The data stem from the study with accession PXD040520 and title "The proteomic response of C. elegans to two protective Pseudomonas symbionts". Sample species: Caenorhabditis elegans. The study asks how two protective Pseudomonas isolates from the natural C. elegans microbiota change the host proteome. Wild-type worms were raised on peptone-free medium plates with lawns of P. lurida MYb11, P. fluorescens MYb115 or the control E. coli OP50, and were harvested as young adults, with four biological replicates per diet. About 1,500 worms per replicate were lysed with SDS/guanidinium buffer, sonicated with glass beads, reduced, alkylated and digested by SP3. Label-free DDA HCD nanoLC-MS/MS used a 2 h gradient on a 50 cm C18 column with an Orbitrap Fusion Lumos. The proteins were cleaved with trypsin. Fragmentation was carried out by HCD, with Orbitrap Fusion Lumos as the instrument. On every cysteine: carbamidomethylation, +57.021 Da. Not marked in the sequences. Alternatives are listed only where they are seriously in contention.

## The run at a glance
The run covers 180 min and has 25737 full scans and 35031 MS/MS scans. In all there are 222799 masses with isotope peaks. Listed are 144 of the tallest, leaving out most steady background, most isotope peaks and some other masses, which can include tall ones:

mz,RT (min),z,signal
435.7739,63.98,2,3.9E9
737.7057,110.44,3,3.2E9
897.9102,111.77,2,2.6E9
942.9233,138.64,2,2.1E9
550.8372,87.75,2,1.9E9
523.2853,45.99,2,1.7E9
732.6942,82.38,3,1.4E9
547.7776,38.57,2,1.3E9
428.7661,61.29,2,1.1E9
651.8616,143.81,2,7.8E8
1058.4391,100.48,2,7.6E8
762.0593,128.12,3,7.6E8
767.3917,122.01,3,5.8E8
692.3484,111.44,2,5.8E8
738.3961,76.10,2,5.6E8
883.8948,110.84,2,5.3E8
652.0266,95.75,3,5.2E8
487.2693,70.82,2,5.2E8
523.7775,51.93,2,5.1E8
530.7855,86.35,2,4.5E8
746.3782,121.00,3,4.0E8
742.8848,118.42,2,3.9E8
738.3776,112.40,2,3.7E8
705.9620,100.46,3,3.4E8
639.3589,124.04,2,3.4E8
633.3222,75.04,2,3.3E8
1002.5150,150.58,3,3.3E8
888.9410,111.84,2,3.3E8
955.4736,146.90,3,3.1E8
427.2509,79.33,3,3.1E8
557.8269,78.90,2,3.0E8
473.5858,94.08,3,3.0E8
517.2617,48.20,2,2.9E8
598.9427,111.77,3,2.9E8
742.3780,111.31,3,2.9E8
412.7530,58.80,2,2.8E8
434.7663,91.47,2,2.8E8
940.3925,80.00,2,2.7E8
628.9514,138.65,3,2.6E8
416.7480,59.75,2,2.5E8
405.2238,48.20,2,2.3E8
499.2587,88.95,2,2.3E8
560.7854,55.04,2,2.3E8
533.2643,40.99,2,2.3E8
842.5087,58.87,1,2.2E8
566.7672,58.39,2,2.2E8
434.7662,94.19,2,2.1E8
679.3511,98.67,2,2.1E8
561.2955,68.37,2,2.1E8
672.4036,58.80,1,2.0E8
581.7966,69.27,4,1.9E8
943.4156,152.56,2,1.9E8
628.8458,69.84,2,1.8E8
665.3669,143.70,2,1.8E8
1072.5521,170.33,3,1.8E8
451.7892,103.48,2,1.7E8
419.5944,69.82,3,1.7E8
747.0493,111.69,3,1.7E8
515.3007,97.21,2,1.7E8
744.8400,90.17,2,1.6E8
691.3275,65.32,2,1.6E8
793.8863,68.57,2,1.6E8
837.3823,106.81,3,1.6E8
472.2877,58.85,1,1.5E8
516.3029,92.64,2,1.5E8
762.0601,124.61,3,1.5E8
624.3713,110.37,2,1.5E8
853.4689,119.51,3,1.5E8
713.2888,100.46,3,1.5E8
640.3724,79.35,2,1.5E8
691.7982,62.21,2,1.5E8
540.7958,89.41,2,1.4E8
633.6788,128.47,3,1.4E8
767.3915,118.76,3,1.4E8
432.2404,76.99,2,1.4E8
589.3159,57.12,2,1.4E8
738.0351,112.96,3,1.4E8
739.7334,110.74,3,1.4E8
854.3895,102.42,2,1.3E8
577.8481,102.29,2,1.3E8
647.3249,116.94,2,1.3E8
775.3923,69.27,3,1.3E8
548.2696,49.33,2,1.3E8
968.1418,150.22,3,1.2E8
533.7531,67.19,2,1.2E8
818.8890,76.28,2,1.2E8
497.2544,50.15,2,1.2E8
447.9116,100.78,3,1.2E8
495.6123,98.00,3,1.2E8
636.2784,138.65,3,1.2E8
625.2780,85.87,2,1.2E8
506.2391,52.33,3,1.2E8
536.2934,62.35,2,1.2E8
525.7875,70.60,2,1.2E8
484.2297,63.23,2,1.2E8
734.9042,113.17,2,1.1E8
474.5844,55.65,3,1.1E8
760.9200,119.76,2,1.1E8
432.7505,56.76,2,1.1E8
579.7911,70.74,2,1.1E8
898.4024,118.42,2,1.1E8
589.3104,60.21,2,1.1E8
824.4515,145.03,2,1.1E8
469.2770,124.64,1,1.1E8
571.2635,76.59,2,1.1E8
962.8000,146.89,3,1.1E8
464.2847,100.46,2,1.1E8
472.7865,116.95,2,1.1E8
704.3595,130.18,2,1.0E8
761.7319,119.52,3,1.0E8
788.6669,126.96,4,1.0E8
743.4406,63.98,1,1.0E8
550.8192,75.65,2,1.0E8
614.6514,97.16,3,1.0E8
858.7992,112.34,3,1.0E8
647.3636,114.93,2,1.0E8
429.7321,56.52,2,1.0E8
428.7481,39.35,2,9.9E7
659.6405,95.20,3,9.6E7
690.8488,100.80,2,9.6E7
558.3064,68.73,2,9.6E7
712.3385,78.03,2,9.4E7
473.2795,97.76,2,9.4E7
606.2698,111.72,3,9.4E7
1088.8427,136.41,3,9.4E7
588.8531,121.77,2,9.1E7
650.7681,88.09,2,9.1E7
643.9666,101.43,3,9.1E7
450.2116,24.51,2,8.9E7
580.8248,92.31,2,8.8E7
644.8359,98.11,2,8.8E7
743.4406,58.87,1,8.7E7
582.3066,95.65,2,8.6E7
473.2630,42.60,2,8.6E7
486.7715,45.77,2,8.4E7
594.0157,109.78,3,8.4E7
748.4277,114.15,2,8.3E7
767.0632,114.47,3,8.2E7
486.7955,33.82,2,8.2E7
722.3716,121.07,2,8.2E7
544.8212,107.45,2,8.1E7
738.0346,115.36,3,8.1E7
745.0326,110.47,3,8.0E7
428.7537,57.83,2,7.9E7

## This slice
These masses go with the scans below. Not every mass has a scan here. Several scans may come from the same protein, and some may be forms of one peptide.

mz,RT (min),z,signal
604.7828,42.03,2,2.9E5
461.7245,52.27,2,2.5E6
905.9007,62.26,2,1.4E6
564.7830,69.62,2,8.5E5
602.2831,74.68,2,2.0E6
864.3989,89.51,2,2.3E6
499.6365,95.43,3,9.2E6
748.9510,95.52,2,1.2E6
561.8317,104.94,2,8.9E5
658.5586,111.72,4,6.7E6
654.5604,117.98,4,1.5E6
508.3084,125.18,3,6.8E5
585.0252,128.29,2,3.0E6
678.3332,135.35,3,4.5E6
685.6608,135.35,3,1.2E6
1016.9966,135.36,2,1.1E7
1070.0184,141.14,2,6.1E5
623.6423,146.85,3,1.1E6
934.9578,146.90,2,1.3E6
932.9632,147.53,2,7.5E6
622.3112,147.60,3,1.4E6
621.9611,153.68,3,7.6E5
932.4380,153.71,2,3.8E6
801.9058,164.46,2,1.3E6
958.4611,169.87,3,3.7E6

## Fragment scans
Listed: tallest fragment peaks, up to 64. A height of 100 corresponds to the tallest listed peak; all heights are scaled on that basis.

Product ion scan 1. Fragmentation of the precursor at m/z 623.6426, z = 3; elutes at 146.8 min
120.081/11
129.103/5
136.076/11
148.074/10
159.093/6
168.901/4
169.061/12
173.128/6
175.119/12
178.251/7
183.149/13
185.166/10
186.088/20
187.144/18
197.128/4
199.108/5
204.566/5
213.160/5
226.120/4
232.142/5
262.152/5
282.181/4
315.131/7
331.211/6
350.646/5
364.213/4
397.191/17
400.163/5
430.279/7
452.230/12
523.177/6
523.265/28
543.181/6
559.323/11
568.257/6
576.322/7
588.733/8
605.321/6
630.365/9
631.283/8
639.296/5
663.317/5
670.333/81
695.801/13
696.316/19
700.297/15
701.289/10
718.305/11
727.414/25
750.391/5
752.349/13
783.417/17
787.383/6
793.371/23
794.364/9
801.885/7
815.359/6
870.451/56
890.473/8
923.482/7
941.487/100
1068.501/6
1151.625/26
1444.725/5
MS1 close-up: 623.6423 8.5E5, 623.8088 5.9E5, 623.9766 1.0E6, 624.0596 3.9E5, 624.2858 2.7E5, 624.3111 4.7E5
Interpretation: GQETSTNPIASIFAW(+3.99)SR
Confidence in the match: highly likely
Alternatives: none in contention
Source protein: Isocitrate dehydrogenase [NADP] (idh-1, H9G2T4)
Fragment ions:
175.119	y1
262.152	y2
452.230	y3
523.265	y4
670.333	y5
783.417	y6
870.451	y7
941.487	y8
1151.625	y10
576.322	y10^2
186.088	b2
315.131	b3
718.305	b7
815.359	b8
923.482	y8-H2O
169.061	b2-NH3
700.297	b7-H2O
1068.501	b11-H2O
282.181	internal PIA
120.081	imm F
159.093	imm W

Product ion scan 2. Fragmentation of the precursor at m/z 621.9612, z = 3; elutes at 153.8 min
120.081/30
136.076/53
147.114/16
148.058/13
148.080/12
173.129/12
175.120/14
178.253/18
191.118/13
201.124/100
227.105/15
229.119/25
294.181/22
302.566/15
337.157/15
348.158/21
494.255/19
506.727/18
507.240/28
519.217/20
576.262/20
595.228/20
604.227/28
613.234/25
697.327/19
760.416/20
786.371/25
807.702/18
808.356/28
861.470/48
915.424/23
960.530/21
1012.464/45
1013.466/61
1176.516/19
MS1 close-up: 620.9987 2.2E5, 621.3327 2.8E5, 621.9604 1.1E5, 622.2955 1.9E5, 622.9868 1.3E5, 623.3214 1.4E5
Interpretation: DIFAEIYPEYEAEFK
Confidence in the match: almost certain
Alternatives: none in contention
Source protein: Isocitrate dehydrogenase [NADP] (idh-1, H9G2T4)
Fragment ions:
147.114	y1
294.181	y2
494.255	y4
786.371	y6
915.424	y7
1012.464	y8
506.727	y8^2
229.119	b2
576.262	b5
201.124	a2
227.105	internal PE
348.158	internal FAE
120.081	imm F
136.076	imm Y

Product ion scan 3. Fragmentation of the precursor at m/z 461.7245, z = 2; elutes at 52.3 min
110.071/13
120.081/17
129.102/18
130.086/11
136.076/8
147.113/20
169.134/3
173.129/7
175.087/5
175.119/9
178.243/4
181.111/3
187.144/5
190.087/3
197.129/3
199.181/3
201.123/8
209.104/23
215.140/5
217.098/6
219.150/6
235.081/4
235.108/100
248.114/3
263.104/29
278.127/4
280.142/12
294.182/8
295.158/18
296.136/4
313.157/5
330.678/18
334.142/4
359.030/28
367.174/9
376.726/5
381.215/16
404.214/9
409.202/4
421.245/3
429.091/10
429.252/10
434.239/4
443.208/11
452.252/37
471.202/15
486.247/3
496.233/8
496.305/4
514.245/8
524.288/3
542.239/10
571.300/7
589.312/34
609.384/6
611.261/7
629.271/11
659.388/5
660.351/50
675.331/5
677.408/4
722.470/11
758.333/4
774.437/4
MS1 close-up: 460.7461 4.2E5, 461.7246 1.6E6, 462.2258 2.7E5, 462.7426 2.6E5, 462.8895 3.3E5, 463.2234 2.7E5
Interpretation: DFAHASFK
Confidence in the match: almost certain
Alternatives: none in contention
Source protein: Isocitrate dehydrogenase [NADP] (idh-1, H9G2T4)
Fragment ions:
147.113	y1
294.182	y2
381.215	y3
452.252	y4
589.312	y5
295.158	y5^2
660.351	y6
330.678	y6^2
404.214	y7^2
263.104	b2
334.142	b3
471.202	b4
542.239	b5
629.271	b6
129.102	y1-H2O
130.086	y1-NH3
434.239	y4-H2O
571.300	y5-H2O
611.261	b6-H2O
758.333	b7-H2O
235.108	a2
443.208	a4
514.245	a5
181.111	internal AH-CO
209.104	internal AH
278.127	internal HAS-H2O
280.142	internal AHA
296.136	internal HAS
367.174	internal AHAS
110.071	imm H
120.081	imm F

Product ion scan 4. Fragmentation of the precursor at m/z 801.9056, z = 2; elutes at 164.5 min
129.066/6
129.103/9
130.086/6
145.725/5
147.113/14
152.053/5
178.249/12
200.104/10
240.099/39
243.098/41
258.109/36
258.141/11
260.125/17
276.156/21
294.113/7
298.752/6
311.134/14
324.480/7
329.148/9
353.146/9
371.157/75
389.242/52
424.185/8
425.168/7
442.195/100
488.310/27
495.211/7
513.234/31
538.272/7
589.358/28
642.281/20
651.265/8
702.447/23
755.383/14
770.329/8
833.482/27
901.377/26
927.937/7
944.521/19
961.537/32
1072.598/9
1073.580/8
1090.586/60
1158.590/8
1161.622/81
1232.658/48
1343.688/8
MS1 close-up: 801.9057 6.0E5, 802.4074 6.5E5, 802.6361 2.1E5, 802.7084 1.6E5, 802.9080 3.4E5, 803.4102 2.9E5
Interpretation: (+42.01)-AEQAAEQMLTVLEK
Confidence in the match: almost certain
Alternatives: none in contention
Source protein: Importin N-terminal domain-containing protein (imb-1, Q9BIB8)
Fragment ions:
147.113	y1
276.156	y2
389.242	y3
488.310	y4
589.358	y5
702.447	y6
833.482	y7
961.537	y8
1090.586	y9
1161.622	y10
1232.658	y11
243.098	b2
371.157	b3
442.195	b4
513.234	b5
642.281	b6
770.329	b7
901.377	b8
129.103	y1-H2O
130.086	y1-NH3
944.521	y8-NH3
1343.688	y12-NH3
353.146	b3-H2O
424.185	b4-H2O
425.168	b4-NH3
200.104	internal QA
240.099	internal EQ-H2O
258.109	internal EQ
311.134	internal EQA-H2O
329.148	internal EQA

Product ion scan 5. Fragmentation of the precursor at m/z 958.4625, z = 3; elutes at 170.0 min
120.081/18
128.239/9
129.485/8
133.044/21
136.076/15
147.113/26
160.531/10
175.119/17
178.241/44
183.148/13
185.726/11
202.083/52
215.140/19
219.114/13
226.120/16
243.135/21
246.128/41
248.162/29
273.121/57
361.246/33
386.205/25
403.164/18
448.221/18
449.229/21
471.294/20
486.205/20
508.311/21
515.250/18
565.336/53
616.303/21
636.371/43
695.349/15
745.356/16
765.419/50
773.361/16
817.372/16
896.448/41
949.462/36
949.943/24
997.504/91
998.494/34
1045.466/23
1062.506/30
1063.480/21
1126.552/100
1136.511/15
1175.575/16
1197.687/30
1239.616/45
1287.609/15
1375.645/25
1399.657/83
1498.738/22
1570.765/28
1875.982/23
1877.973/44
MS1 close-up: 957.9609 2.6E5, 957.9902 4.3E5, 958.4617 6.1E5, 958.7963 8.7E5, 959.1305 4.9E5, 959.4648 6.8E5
Interpretation: NSALETFANNLEAVCIETMEAGFLTK
Confidence in the match: almost certain
Alternatives: none in contention
Source protein: Isocitrate dehydrogenase [NADP] (idh-1, H9G2T4)
Fragment ions:
147.113	y1
248.162	y2
361.246	y3
508.311	y4
565.336	y5
636.371	y6
765.419	y7
896.448	y8
997.504	y9
1126.552	y10
1239.616	y11
1399.657	y12
1498.738	y13
202.083	b2
273.121	b3
386.205	b4
515.250	b5
616.303	b6
1062.506	b10
1175.575	b11
1375.645	b13
745.356	b7-H2O
817.372	b8-NH3
1045.466	b10-NH3
1287.609	b12-NH3
215.140	internal LT
219.114	internal FA
243.135	internal LE
403.164	internal CIE
120.081	imm F
133.044	imm C(cam)

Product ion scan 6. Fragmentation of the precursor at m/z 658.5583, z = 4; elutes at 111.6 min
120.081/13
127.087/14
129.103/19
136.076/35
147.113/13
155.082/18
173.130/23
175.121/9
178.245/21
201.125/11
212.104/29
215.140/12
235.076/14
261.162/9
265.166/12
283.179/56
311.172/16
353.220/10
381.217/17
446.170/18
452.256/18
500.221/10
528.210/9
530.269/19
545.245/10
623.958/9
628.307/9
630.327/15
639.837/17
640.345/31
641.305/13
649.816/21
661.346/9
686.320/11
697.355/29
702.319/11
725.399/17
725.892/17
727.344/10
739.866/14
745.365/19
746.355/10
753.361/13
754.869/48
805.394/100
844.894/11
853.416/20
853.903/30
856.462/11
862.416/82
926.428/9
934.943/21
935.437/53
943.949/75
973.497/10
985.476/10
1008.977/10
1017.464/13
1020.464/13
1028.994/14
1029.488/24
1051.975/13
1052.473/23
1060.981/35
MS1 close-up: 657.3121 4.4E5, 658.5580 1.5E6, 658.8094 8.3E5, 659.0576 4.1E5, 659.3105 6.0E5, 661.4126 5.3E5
Relative to scan 3, this peptide measures about 1708.77 Da heavier. Shared peaks include that scan's y1, y3 and y4.
Interpretation: GPGVSLSM(+15.99)YNTDDSIRDFAHASFK
Confidence in the match: almost certain
Alternatives: none in contention
Source protein: Isocitrate dehydrogenase [NADP] (idh-1, H9G2T4)
Fragment ions:
147.113	y1
381.217	y3
452.256	y4
639.837	y11^2
697.355	y12^2
754.869	y13^2
805.394	y14^2
862.416	y15^2
943.949	y16^2
1017.464	y17^2
1060.981	y18^2
155.082	b2
212.104	b3
311.172	b4
745.365	b8
129.103	y1-H2O
746.355	y13-NH3^2
853.416	y15-H2O^2
853.903	y15-NH3^2
934.943	y16-H2O^2
935.437	y16-NH3^2
1051.975	y18-H2O^2
1052.473	y18-NH3^2
727.344	b8-H2O
127.087	a2
283.179	a4
173.130	internal SL-CO
201.125	internal SL
235.076	internal SM(+15.99)
120.081	imm F
136.076	imm Y

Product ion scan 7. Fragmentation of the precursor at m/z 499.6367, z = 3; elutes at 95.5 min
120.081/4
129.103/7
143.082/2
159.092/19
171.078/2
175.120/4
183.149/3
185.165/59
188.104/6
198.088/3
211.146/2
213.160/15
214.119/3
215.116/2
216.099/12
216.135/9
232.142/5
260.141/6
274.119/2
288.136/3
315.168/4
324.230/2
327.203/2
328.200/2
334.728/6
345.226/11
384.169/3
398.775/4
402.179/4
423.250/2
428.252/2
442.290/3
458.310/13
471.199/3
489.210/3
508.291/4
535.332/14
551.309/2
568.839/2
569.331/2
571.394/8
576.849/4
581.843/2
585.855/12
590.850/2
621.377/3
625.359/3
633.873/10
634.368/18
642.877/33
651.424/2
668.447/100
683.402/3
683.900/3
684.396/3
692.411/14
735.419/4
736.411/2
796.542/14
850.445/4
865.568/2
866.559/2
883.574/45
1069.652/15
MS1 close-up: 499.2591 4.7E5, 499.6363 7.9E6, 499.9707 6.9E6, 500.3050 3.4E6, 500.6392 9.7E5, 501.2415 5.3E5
Interpretation: LVNTWSKPIIIGR
Confidence in the match: almost certain
Alternatives: none in contention
Source protein: Isocitrate dehydrogenase [NADP] (idh-1, H9G2T4)
Fragment ions:
175.120	y1
232.142	y2
345.226	y3
458.310	y4
571.394	y5
668.447	y6
334.728	y6^2
796.542	y7
398.775	y7^2
883.574	y8
442.290	y8^2
1069.652	y9
535.332	y9^2
585.855	y10^2
642.877	y11^2
692.411	y12^2
213.160	b2
327.203	b3
428.252	b4
576.849	b10^2
215.116	y2-NH3
328.200	y3-NH3
651.424	y6-NH3
865.568	y8-H2O
633.873	y11-H2O^2
634.368	y11-NH3^2
683.402	y12-H2O^2
683.900	y12-NH3^2
185.165	a2
183.149	internal PI-CO
188.104	internal NT-CO
198.088	internal NT-H2O
211.146	internal PI
214.119	internal VN
216.099	internal NT
216.135	internal SK
260.141	internal TW-CO
274.119	internal WS
288.136	internal TW
315.168	internal VNT
324.230	internal PII
384.169	internal NTW-H2O
402.179	internal NTW
489.210	internal NTWS
159.092	imm W
684.396	y12-NH3^2+i

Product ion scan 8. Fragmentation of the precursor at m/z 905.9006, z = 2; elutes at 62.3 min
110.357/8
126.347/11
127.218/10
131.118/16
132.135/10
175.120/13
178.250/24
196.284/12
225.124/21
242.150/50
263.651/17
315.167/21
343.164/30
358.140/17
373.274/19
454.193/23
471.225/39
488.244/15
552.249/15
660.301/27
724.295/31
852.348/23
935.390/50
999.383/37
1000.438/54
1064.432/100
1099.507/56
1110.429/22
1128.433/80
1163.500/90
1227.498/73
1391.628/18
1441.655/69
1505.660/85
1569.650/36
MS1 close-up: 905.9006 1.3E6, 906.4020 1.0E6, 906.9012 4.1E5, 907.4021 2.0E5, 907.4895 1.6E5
Interpretation: IQGGDIVEM(+15.99)QGDEM(+15.99)TR
Confidence in the match: almost certain
Alternatives: none in contention
Source protein: Isocitrate dehydrogenase [NADP] (idh-1, H9G2T4)
Fragment ions:
175.120	y1
552.249	y4
724.295	y6
852.348	y7
999.383	y8
1128.433	y9
1227.498	y10
1569.650	y14
242.150	b2
471.225	b5
488.244	y4-CH4SO
935.390	y8-CH4SO
1064.432	y9-CH4SO
1110.429	y9-H2O
1163.500	y10-CH4SO
1505.660	y14-CH4SO
225.124	b2-NH3
454.193	b5-NH3
343.164	internal GGDI

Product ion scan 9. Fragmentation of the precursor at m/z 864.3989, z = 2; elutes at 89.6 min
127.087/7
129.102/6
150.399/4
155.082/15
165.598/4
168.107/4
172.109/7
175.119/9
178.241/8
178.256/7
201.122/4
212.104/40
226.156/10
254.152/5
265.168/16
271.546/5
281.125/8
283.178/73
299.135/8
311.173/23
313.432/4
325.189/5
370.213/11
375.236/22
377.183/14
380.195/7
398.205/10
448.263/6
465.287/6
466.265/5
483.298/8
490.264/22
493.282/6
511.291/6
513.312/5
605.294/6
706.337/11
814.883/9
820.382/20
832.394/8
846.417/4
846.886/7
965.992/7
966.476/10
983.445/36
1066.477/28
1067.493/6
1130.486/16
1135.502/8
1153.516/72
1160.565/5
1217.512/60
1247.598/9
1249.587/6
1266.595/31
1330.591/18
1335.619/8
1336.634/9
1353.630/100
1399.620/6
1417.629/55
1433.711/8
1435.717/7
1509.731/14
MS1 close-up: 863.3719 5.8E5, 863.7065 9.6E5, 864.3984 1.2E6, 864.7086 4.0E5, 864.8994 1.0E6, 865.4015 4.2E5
Compared with scan 6, this peptide measures about 903.42 Da lighter. Recurring here: that scan's b2, b3 and b4.
Interpretation: GPGVSLSM(+15.99)YNTDDSIR
Confidence in the match: almost certain
Alternatives: none in contention
Source protein: Isocitrate dehydrogenase [NADP] (idh-1, H9G2T4)
Fragment ions:
175.119	y1
375.236	y3
490.264	y4
605.294	y5
706.337	y6
820.382	y7
983.445	y8
1130.486	y9
1217.512	y10
1330.591	y11
1417.629	y12
155.082	b2
212.104	b3
311.173	b4
398.205	b5
511.291	b6
1066.477	y9-CH4SO
1153.516	y10-CH4SO
1266.595	y11-CH4SO
1353.630	y12-CH4SO
1399.620	y12-H2O
1509.731	y14-CH4SO
380.195	b5-H2O
493.282	b6-H2O
127.087	a2
283.178	a4
370.213	a5
483.298	a6
201.122	internal SL
254.152	internal PGV

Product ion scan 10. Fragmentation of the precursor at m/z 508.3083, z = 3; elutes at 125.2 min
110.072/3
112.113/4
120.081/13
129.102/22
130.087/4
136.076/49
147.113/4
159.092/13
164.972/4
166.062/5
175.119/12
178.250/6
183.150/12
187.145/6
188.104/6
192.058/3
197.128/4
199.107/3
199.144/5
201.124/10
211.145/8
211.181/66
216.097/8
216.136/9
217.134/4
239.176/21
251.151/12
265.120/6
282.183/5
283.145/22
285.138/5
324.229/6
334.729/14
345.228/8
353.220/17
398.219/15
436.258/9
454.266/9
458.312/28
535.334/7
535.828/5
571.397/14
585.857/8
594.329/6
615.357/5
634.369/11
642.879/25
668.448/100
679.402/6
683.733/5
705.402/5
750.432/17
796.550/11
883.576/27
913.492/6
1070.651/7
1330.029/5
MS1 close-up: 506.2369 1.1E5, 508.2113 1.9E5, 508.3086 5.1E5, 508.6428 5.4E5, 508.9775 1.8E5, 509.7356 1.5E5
Against scan 7, this peptide measures about 26.01 Da heavier. The peaks in common include that scan's y5, y6, y6^2, y7, y8, y9^2, y10^2 and y11^2. Shifted by that mass: that scan's b2 to 239.176, b3 to 353.220, b4 to 454.266.
Interpretation: (+26.02)-LVNTWSKPIIIGR
Confidence in the match: highly likely
Alternatives: none in contention
Source protein: Isocitrate dehydrogenase [NADP] (idh-1, H9G2T4)
Fragment ions:
175.119	y1
345.228	y3
458.312	y4
571.397	y5
668.448	y6
334.729	y6^2
796.550	y7
883.576	y8
535.334	y9^2
585.857	y10^2
642.879	y11^2
239.176	b2
353.220	b3
454.266	b4
634.369	y11-NH3^2
436.258	b4-H2O
112.113	a1
211.181	a2
183.150	internal PI-CO
211.145	internal PI
216.136	internal SK
324.229	internal PII
159.092	imm W

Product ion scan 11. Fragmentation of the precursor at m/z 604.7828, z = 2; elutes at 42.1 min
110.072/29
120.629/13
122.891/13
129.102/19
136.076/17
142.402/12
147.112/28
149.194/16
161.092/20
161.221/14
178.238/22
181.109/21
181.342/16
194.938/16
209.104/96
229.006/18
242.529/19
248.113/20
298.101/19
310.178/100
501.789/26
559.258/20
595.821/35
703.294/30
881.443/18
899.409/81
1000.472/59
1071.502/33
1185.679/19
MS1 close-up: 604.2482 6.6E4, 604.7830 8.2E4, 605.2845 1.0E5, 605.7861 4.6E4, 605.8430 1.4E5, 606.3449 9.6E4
Interpretation: HATPVDYDYK
Confidence in the match: almost certain
Alternatives: none in contention
Source protein: Multicopper oxidase (CELE_F21D5.3, Q19687)
Fragment ions:
147.112	y1
310.178	y2
703.294	y5
899.409	y7
1000.472	y8
1071.502	y9
209.104	b2
129.102	y1-H2O
181.109	a2
110.072	imm H
136.076	imm Y

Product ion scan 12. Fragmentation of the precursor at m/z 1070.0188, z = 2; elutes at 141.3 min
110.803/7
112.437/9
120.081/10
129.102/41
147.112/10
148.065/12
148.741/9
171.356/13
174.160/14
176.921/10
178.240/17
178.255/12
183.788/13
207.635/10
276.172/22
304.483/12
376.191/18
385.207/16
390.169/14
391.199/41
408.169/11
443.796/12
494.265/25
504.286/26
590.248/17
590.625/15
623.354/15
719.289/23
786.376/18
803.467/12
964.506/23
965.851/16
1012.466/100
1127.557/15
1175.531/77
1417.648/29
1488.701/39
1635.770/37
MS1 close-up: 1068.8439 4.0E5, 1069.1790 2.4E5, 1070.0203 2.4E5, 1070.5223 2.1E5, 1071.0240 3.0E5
Relative to scan 2, this peptide measures about 275.16 Da heavier. The peaks in common include that scan's y1, y4, y6 and y8. Moved by the same mass: that scan's b2 to 504.286 (b4 here).
Interpretation: FKDIFAEIYPEYEAEFK
Confidence in the match: almost certain
Alternatives: none in contention
Source protein: Isocitrate dehydrogenase [NADP] (idh-1, H9G2T4)
Fragment ions:
147.112	y1
494.265	y4
786.376	y6
1012.466	y8
1175.531	y9
1417.648	y11
1488.701	y12
1635.770	y13
276.172	b2
391.199	b3
504.286	b4
964.506	b8
129.102	y1-H2O
376.191	internal DIF
390.169	internal YPE
590.248	internal PEYEA
719.289	internal PEYEAE
120.081	imm F

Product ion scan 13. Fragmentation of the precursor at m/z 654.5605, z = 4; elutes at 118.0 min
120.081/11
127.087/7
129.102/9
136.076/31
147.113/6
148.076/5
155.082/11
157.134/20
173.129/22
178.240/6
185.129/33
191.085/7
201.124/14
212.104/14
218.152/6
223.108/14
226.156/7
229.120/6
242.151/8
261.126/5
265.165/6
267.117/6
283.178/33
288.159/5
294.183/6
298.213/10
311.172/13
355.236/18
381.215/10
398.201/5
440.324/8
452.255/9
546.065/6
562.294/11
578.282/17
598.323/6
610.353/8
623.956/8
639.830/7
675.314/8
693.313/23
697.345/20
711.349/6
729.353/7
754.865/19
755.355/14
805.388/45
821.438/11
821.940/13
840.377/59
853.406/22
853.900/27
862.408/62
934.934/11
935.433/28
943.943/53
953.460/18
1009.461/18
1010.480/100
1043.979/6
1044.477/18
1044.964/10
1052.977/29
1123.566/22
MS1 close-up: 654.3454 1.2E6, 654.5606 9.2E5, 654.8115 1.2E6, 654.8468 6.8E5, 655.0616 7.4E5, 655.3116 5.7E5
Compared with scan 6, the neutral mass is about 15.99 Da lighter. The peaks in common include scan 6's y3, y4, y11^2, y12^2, y13^2, y14^2, y15^2 and y16^2. Moved by the same mass, divided by the ion's charge: scan 6's y17^2 to 1009.461, y18^2 to 1052.977.
Interpretation: GPGVSLSMYNTDDSIRDFAHASFK
Confidence in the match: almost certain
Alternatives: none in contention
Source protein: Isocitrate dehydrogenase [NADP] (idh-1, H9G2T4)
Fragment ions:
147.113	y1
294.183	y2
381.215	y3
452.255	y4
639.830	y11^2
697.345	y12^2
754.865	y13^2
805.388	y14^2
862.408	y15^2
943.943	y16^2
1009.461	y17^2
1052.977	y18^2
853.406	y23^3
155.082	b2
212.104	b3
311.172	b4
398.201	b5
598.323	b7
129.102	y1-H2O
853.900	y15-NH3^2
934.934	y16-H2O^2
935.433	y16-NH3^2
1043.979	y18-H2O^2
711.349	b8-H2O
127.087	a2
283.178	a4
173.129	internal SL-CO
201.124	internal SL
288.159	internal SLS
120.081	imm F
136.076	imm Y

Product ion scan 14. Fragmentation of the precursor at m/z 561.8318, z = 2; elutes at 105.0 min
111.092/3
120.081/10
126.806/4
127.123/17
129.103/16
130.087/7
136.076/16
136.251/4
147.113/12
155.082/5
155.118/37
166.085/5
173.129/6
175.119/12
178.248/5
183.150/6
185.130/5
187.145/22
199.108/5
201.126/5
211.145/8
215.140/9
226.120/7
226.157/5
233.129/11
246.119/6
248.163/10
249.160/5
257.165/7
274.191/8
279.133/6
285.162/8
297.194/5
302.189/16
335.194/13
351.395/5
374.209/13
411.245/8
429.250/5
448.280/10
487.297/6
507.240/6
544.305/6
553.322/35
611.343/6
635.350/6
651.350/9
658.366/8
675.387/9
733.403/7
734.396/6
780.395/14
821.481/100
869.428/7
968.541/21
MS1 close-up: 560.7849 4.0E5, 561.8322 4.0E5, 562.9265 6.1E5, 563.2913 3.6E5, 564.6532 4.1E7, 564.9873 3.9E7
Interpretation: (+26.02)-KFPLYLSTK
Confidence in the match: highly likely
Alternatives: none in contention
Source protein: Isocitrate dehydrogenase [NADP] (idh-1, H9G2T4)
Fragment ions:
147.113	y1
248.163	y2
335.194	y3
448.280	y4
611.343	y5
821.481	y7
411.245	y7^2
968.541	y8
155.118	b1
302.189	b2
675.387	b5
129.103	y1-H2O
130.087	y1-NH3
285.162	b2-NH3
658.366	b5-NH3
429.250	b7-H2O^2
127.123	a1
274.191	a2
553.322	precursor-NH3^2
173.129	internal LS-CO
183.150	internal PL-CO
201.126	internal LS
211.145	internal PL
374.209	internal PLY
487.297	internal PLYL
120.081	imm F
136.076	imm Y

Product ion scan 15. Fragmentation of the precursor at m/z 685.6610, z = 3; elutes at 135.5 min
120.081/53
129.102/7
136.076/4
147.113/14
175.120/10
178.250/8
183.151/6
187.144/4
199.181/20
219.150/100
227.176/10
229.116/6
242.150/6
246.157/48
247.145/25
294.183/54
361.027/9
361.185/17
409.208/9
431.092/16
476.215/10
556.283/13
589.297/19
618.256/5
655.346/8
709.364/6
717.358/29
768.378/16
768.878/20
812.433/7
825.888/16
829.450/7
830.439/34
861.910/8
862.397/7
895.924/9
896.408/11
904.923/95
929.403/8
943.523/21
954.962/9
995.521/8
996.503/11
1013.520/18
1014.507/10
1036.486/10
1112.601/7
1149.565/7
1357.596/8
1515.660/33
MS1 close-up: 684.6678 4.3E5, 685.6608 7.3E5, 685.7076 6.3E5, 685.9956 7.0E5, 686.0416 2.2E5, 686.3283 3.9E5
Interpretation: FVSADGTQTIQETVFDFK + a sodium ion in place of a proton (+21.982 Da) (site open)
Confidence in the match: about even
Alternatives: none in contention
Source protein: Isocitrate dehydrogenase [NADP] (idh-1, H9G2T4), if the peptide is right
Fragment ions:
147.113	y1
294.183	y2
409.208	y3
556.283	y4
655.346	y5
768.378	y13^2
825.888	y14^2
904.923	y16^2
247.145	b2
129.102	y1-H2O
895.924	y16-H2O^2
896.408	y16-NH3^2
219.150	a2
242.150	internal IQ
120.081	imm F
768.878	y13^2+i

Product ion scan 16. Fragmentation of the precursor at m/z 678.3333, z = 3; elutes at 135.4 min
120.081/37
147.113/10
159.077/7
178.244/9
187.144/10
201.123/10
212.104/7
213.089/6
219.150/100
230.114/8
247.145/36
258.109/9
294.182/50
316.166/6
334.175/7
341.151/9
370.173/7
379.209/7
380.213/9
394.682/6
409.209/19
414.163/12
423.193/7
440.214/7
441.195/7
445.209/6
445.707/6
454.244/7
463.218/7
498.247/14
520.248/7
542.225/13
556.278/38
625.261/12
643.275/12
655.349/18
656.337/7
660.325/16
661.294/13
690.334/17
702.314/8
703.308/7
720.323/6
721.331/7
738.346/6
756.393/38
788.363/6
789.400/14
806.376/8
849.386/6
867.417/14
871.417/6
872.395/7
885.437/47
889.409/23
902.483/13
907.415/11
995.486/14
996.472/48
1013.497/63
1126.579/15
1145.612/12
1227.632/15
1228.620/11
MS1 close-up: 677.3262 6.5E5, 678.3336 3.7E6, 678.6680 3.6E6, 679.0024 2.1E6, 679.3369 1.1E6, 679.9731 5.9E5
Interpretation: FVSADGTQTIQETVFDFK
Confidence in the match: almost certain
Alternatives: none in contention
Source protein: Isocitrate dehydrogenase [NADP] (idh-1, H9G2T4)
Fragment ions:
147.113	y1
294.182	y2
409.209	y3
556.278	y4
655.349	y5
756.393	y6
885.437	y7
1013.497	y8
1126.579	y9
1227.632	y10
247.145	b2
334.175	b3
806.376	b8
907.415	b9
995.486	y8-H2O
996.472	y8-NH3
498.247	y8-H2O^2
316.166	b3-H2O
788.363	b8-H2O
889.409	b9-H2O
219.150	a2
159.077	internal SA
201.123	internal TV
212.104	internal TQ-H2O
230.114	internal TQ
258.109	internal QE
463.218	internal TVFD
120.081	imm F

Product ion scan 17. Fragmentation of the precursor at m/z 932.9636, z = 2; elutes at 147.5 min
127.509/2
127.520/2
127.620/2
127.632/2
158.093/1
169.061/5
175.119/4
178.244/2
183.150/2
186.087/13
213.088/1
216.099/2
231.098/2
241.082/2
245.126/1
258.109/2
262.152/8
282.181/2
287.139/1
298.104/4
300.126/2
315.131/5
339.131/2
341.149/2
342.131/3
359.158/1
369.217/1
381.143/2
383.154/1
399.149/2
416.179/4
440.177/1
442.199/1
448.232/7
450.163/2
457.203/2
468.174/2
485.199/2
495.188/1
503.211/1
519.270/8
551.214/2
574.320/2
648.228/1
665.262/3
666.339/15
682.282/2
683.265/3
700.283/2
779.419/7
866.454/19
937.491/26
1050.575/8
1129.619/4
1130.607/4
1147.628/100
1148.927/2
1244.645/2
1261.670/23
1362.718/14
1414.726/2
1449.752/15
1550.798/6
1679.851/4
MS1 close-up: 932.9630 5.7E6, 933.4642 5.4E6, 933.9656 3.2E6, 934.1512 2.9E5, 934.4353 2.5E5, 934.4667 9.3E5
Compared with scan 1, the neutral mass is about 3.99 Da lighter. Shared peaks include that scan's b2, b3, y1 and y2. Shifted by that mass: scan 1's y3 to 448.232, y4 to 519.270, y5 to 666.339, y6 to 779.419, y7 to 866.454.
Interpretation: GQETSTNPIASIFAWSR
Confidence in the match: almost certain
Alternatives: none in contention
Source protein: Isocitrate dehydrogenase [NADP] (idh-1, H9G2T4)
Fragment ions:
175.119	y1
262.152	y2
448.232	y3
519.270	y4
666.339	y5
779.419	y6
866.454	y7
937.491	y8
1050.575	y9
1147.628	y10
574.320	y10^2
1261.670	y11
1362.718	y12
1449.752	y13
1550.798	y14
1679.851	y15
186.087	b2
315.131	b3
416.179	b4
503.211	b5
245.126	y2-NH3
1129.619	y10-H2O
1130.607	y10-NH3
1244.645	y11-NH3
169.061	b2-NH3
298.104	b3-NH3
399.149	b4-NH3
485.199	b5-H2O
158.093	a2
287.139	a3
213.088	internal ET-H2O
216.099	internal TN
231.098	internal ET
258.109	internal QE
282.181	internal PIA
341.149	internal QET-H2O
359.158	internal QET
369.217	internal PIAS

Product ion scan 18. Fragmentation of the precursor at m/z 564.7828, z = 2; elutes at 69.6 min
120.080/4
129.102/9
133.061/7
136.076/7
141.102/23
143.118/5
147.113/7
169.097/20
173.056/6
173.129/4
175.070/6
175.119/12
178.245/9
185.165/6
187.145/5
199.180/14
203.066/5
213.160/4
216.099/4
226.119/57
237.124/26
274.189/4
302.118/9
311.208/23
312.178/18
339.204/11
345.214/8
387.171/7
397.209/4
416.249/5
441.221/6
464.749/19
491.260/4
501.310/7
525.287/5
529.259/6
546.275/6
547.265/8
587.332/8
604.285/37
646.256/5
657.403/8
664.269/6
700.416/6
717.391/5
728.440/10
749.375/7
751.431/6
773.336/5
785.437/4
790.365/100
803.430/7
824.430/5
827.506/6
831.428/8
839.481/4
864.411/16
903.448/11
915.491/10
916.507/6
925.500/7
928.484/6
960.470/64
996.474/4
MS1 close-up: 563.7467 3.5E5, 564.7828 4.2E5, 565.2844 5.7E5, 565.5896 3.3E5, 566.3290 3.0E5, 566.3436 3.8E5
Interpretation: (+26.02)-AAGIWYEHR
Confidence in the match: more likely than not
Alternatives: none in contention
Source protein: Isocitrate dehydrogenase [NADP] (idh-1, H9G2T4), if the peptide is right
Fragment ions:
175.119	y1
312.178	y2
441.221	y3
604.285	y4
790.365	y5
903.448	y6
960.470	y7
169.097	b2
226.119	b3
339.204	b4
525.287	b5
773.336	y5-NH3
387.171	y5-NH3^2
141.102	a2
311.208	a4
136.076	imm Y

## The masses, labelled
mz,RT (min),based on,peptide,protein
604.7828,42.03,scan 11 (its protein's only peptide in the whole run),HATPVDYDYK,Multicopper oxidase (Q19687) (rests on one peptide)
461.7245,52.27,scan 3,DFAHASFK,idh-1
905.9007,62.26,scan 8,IQGGDIVEM(+15.99)QGDEM(+15.99)TR,idh-1
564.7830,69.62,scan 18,(+26.02)-AAGIWYEHR (uncertain),"idh-1, if the peptide is right"
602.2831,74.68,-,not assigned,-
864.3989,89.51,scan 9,GPGVSLSM(+15.99)YNTDDSIR,idh-1
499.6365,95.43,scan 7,LVNTWSKPIIIGR,idh-1
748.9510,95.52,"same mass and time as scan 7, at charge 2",LVNTWSKPIIIGR,idh-1
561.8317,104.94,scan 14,(+26.02)-KFPLYLSTK,idh-1
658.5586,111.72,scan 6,GPGVSLSM(+15.99)YNTDDSIRDFAHASFK,idh-1
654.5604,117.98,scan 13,GPGVSLSMYNTDDSIRDFAHASFK,idh-1
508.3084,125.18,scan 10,(+26.02)-LVNTWSKPIIIGR,idh-1
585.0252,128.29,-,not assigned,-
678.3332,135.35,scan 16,FVSADGTQTIQETVFDFK,idh-1
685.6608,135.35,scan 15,FVSADGTQTIQETVFDFK + a sodium ion in place of a proton (+21.982 Da) (site open) (only a guess),"idh-1, if the peptide is right"
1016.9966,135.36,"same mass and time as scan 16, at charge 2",FVSADGTQTIQETVFDFK,idh-1
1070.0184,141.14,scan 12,FKDIFAEIYPEYEAEFK,idh-1
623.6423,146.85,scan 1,GQETSTNPIASIFAW(+3.99)SR,idh-1
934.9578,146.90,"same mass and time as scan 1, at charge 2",GQETSTNPIASIFAW(+3.99)SR,idh-1
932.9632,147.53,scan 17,GQETSTNPIASIFAWSR,idh-1
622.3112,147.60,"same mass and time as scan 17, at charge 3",GQETSTNPIASIFAWSR,idh-1
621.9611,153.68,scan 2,DIFAEIYPEYEAEFK,idh-1
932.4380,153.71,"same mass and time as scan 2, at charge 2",DIFAEIYPEYEAEFK,idh-1
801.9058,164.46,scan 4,(+42.01)-AEQAAEQMLTVLEK,imb-1
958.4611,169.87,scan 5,NSALETFANNLEAVCIETMEAGFLTK,idh-1

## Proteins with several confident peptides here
- Scans 1, 2, 3, 5, 6, 7, 8, 9, 10, 12, 13, 14, 16 and 17: 11 peptides of Isocitrate dehydrogenase [NADP] (idh-1, H9G2T4). These scans cover residues 29-44, 144-156, 180-221, 227-235, 246-262, 344-360 and 371-396 of its 435 residues. Scans 15 and 18 may belong here too.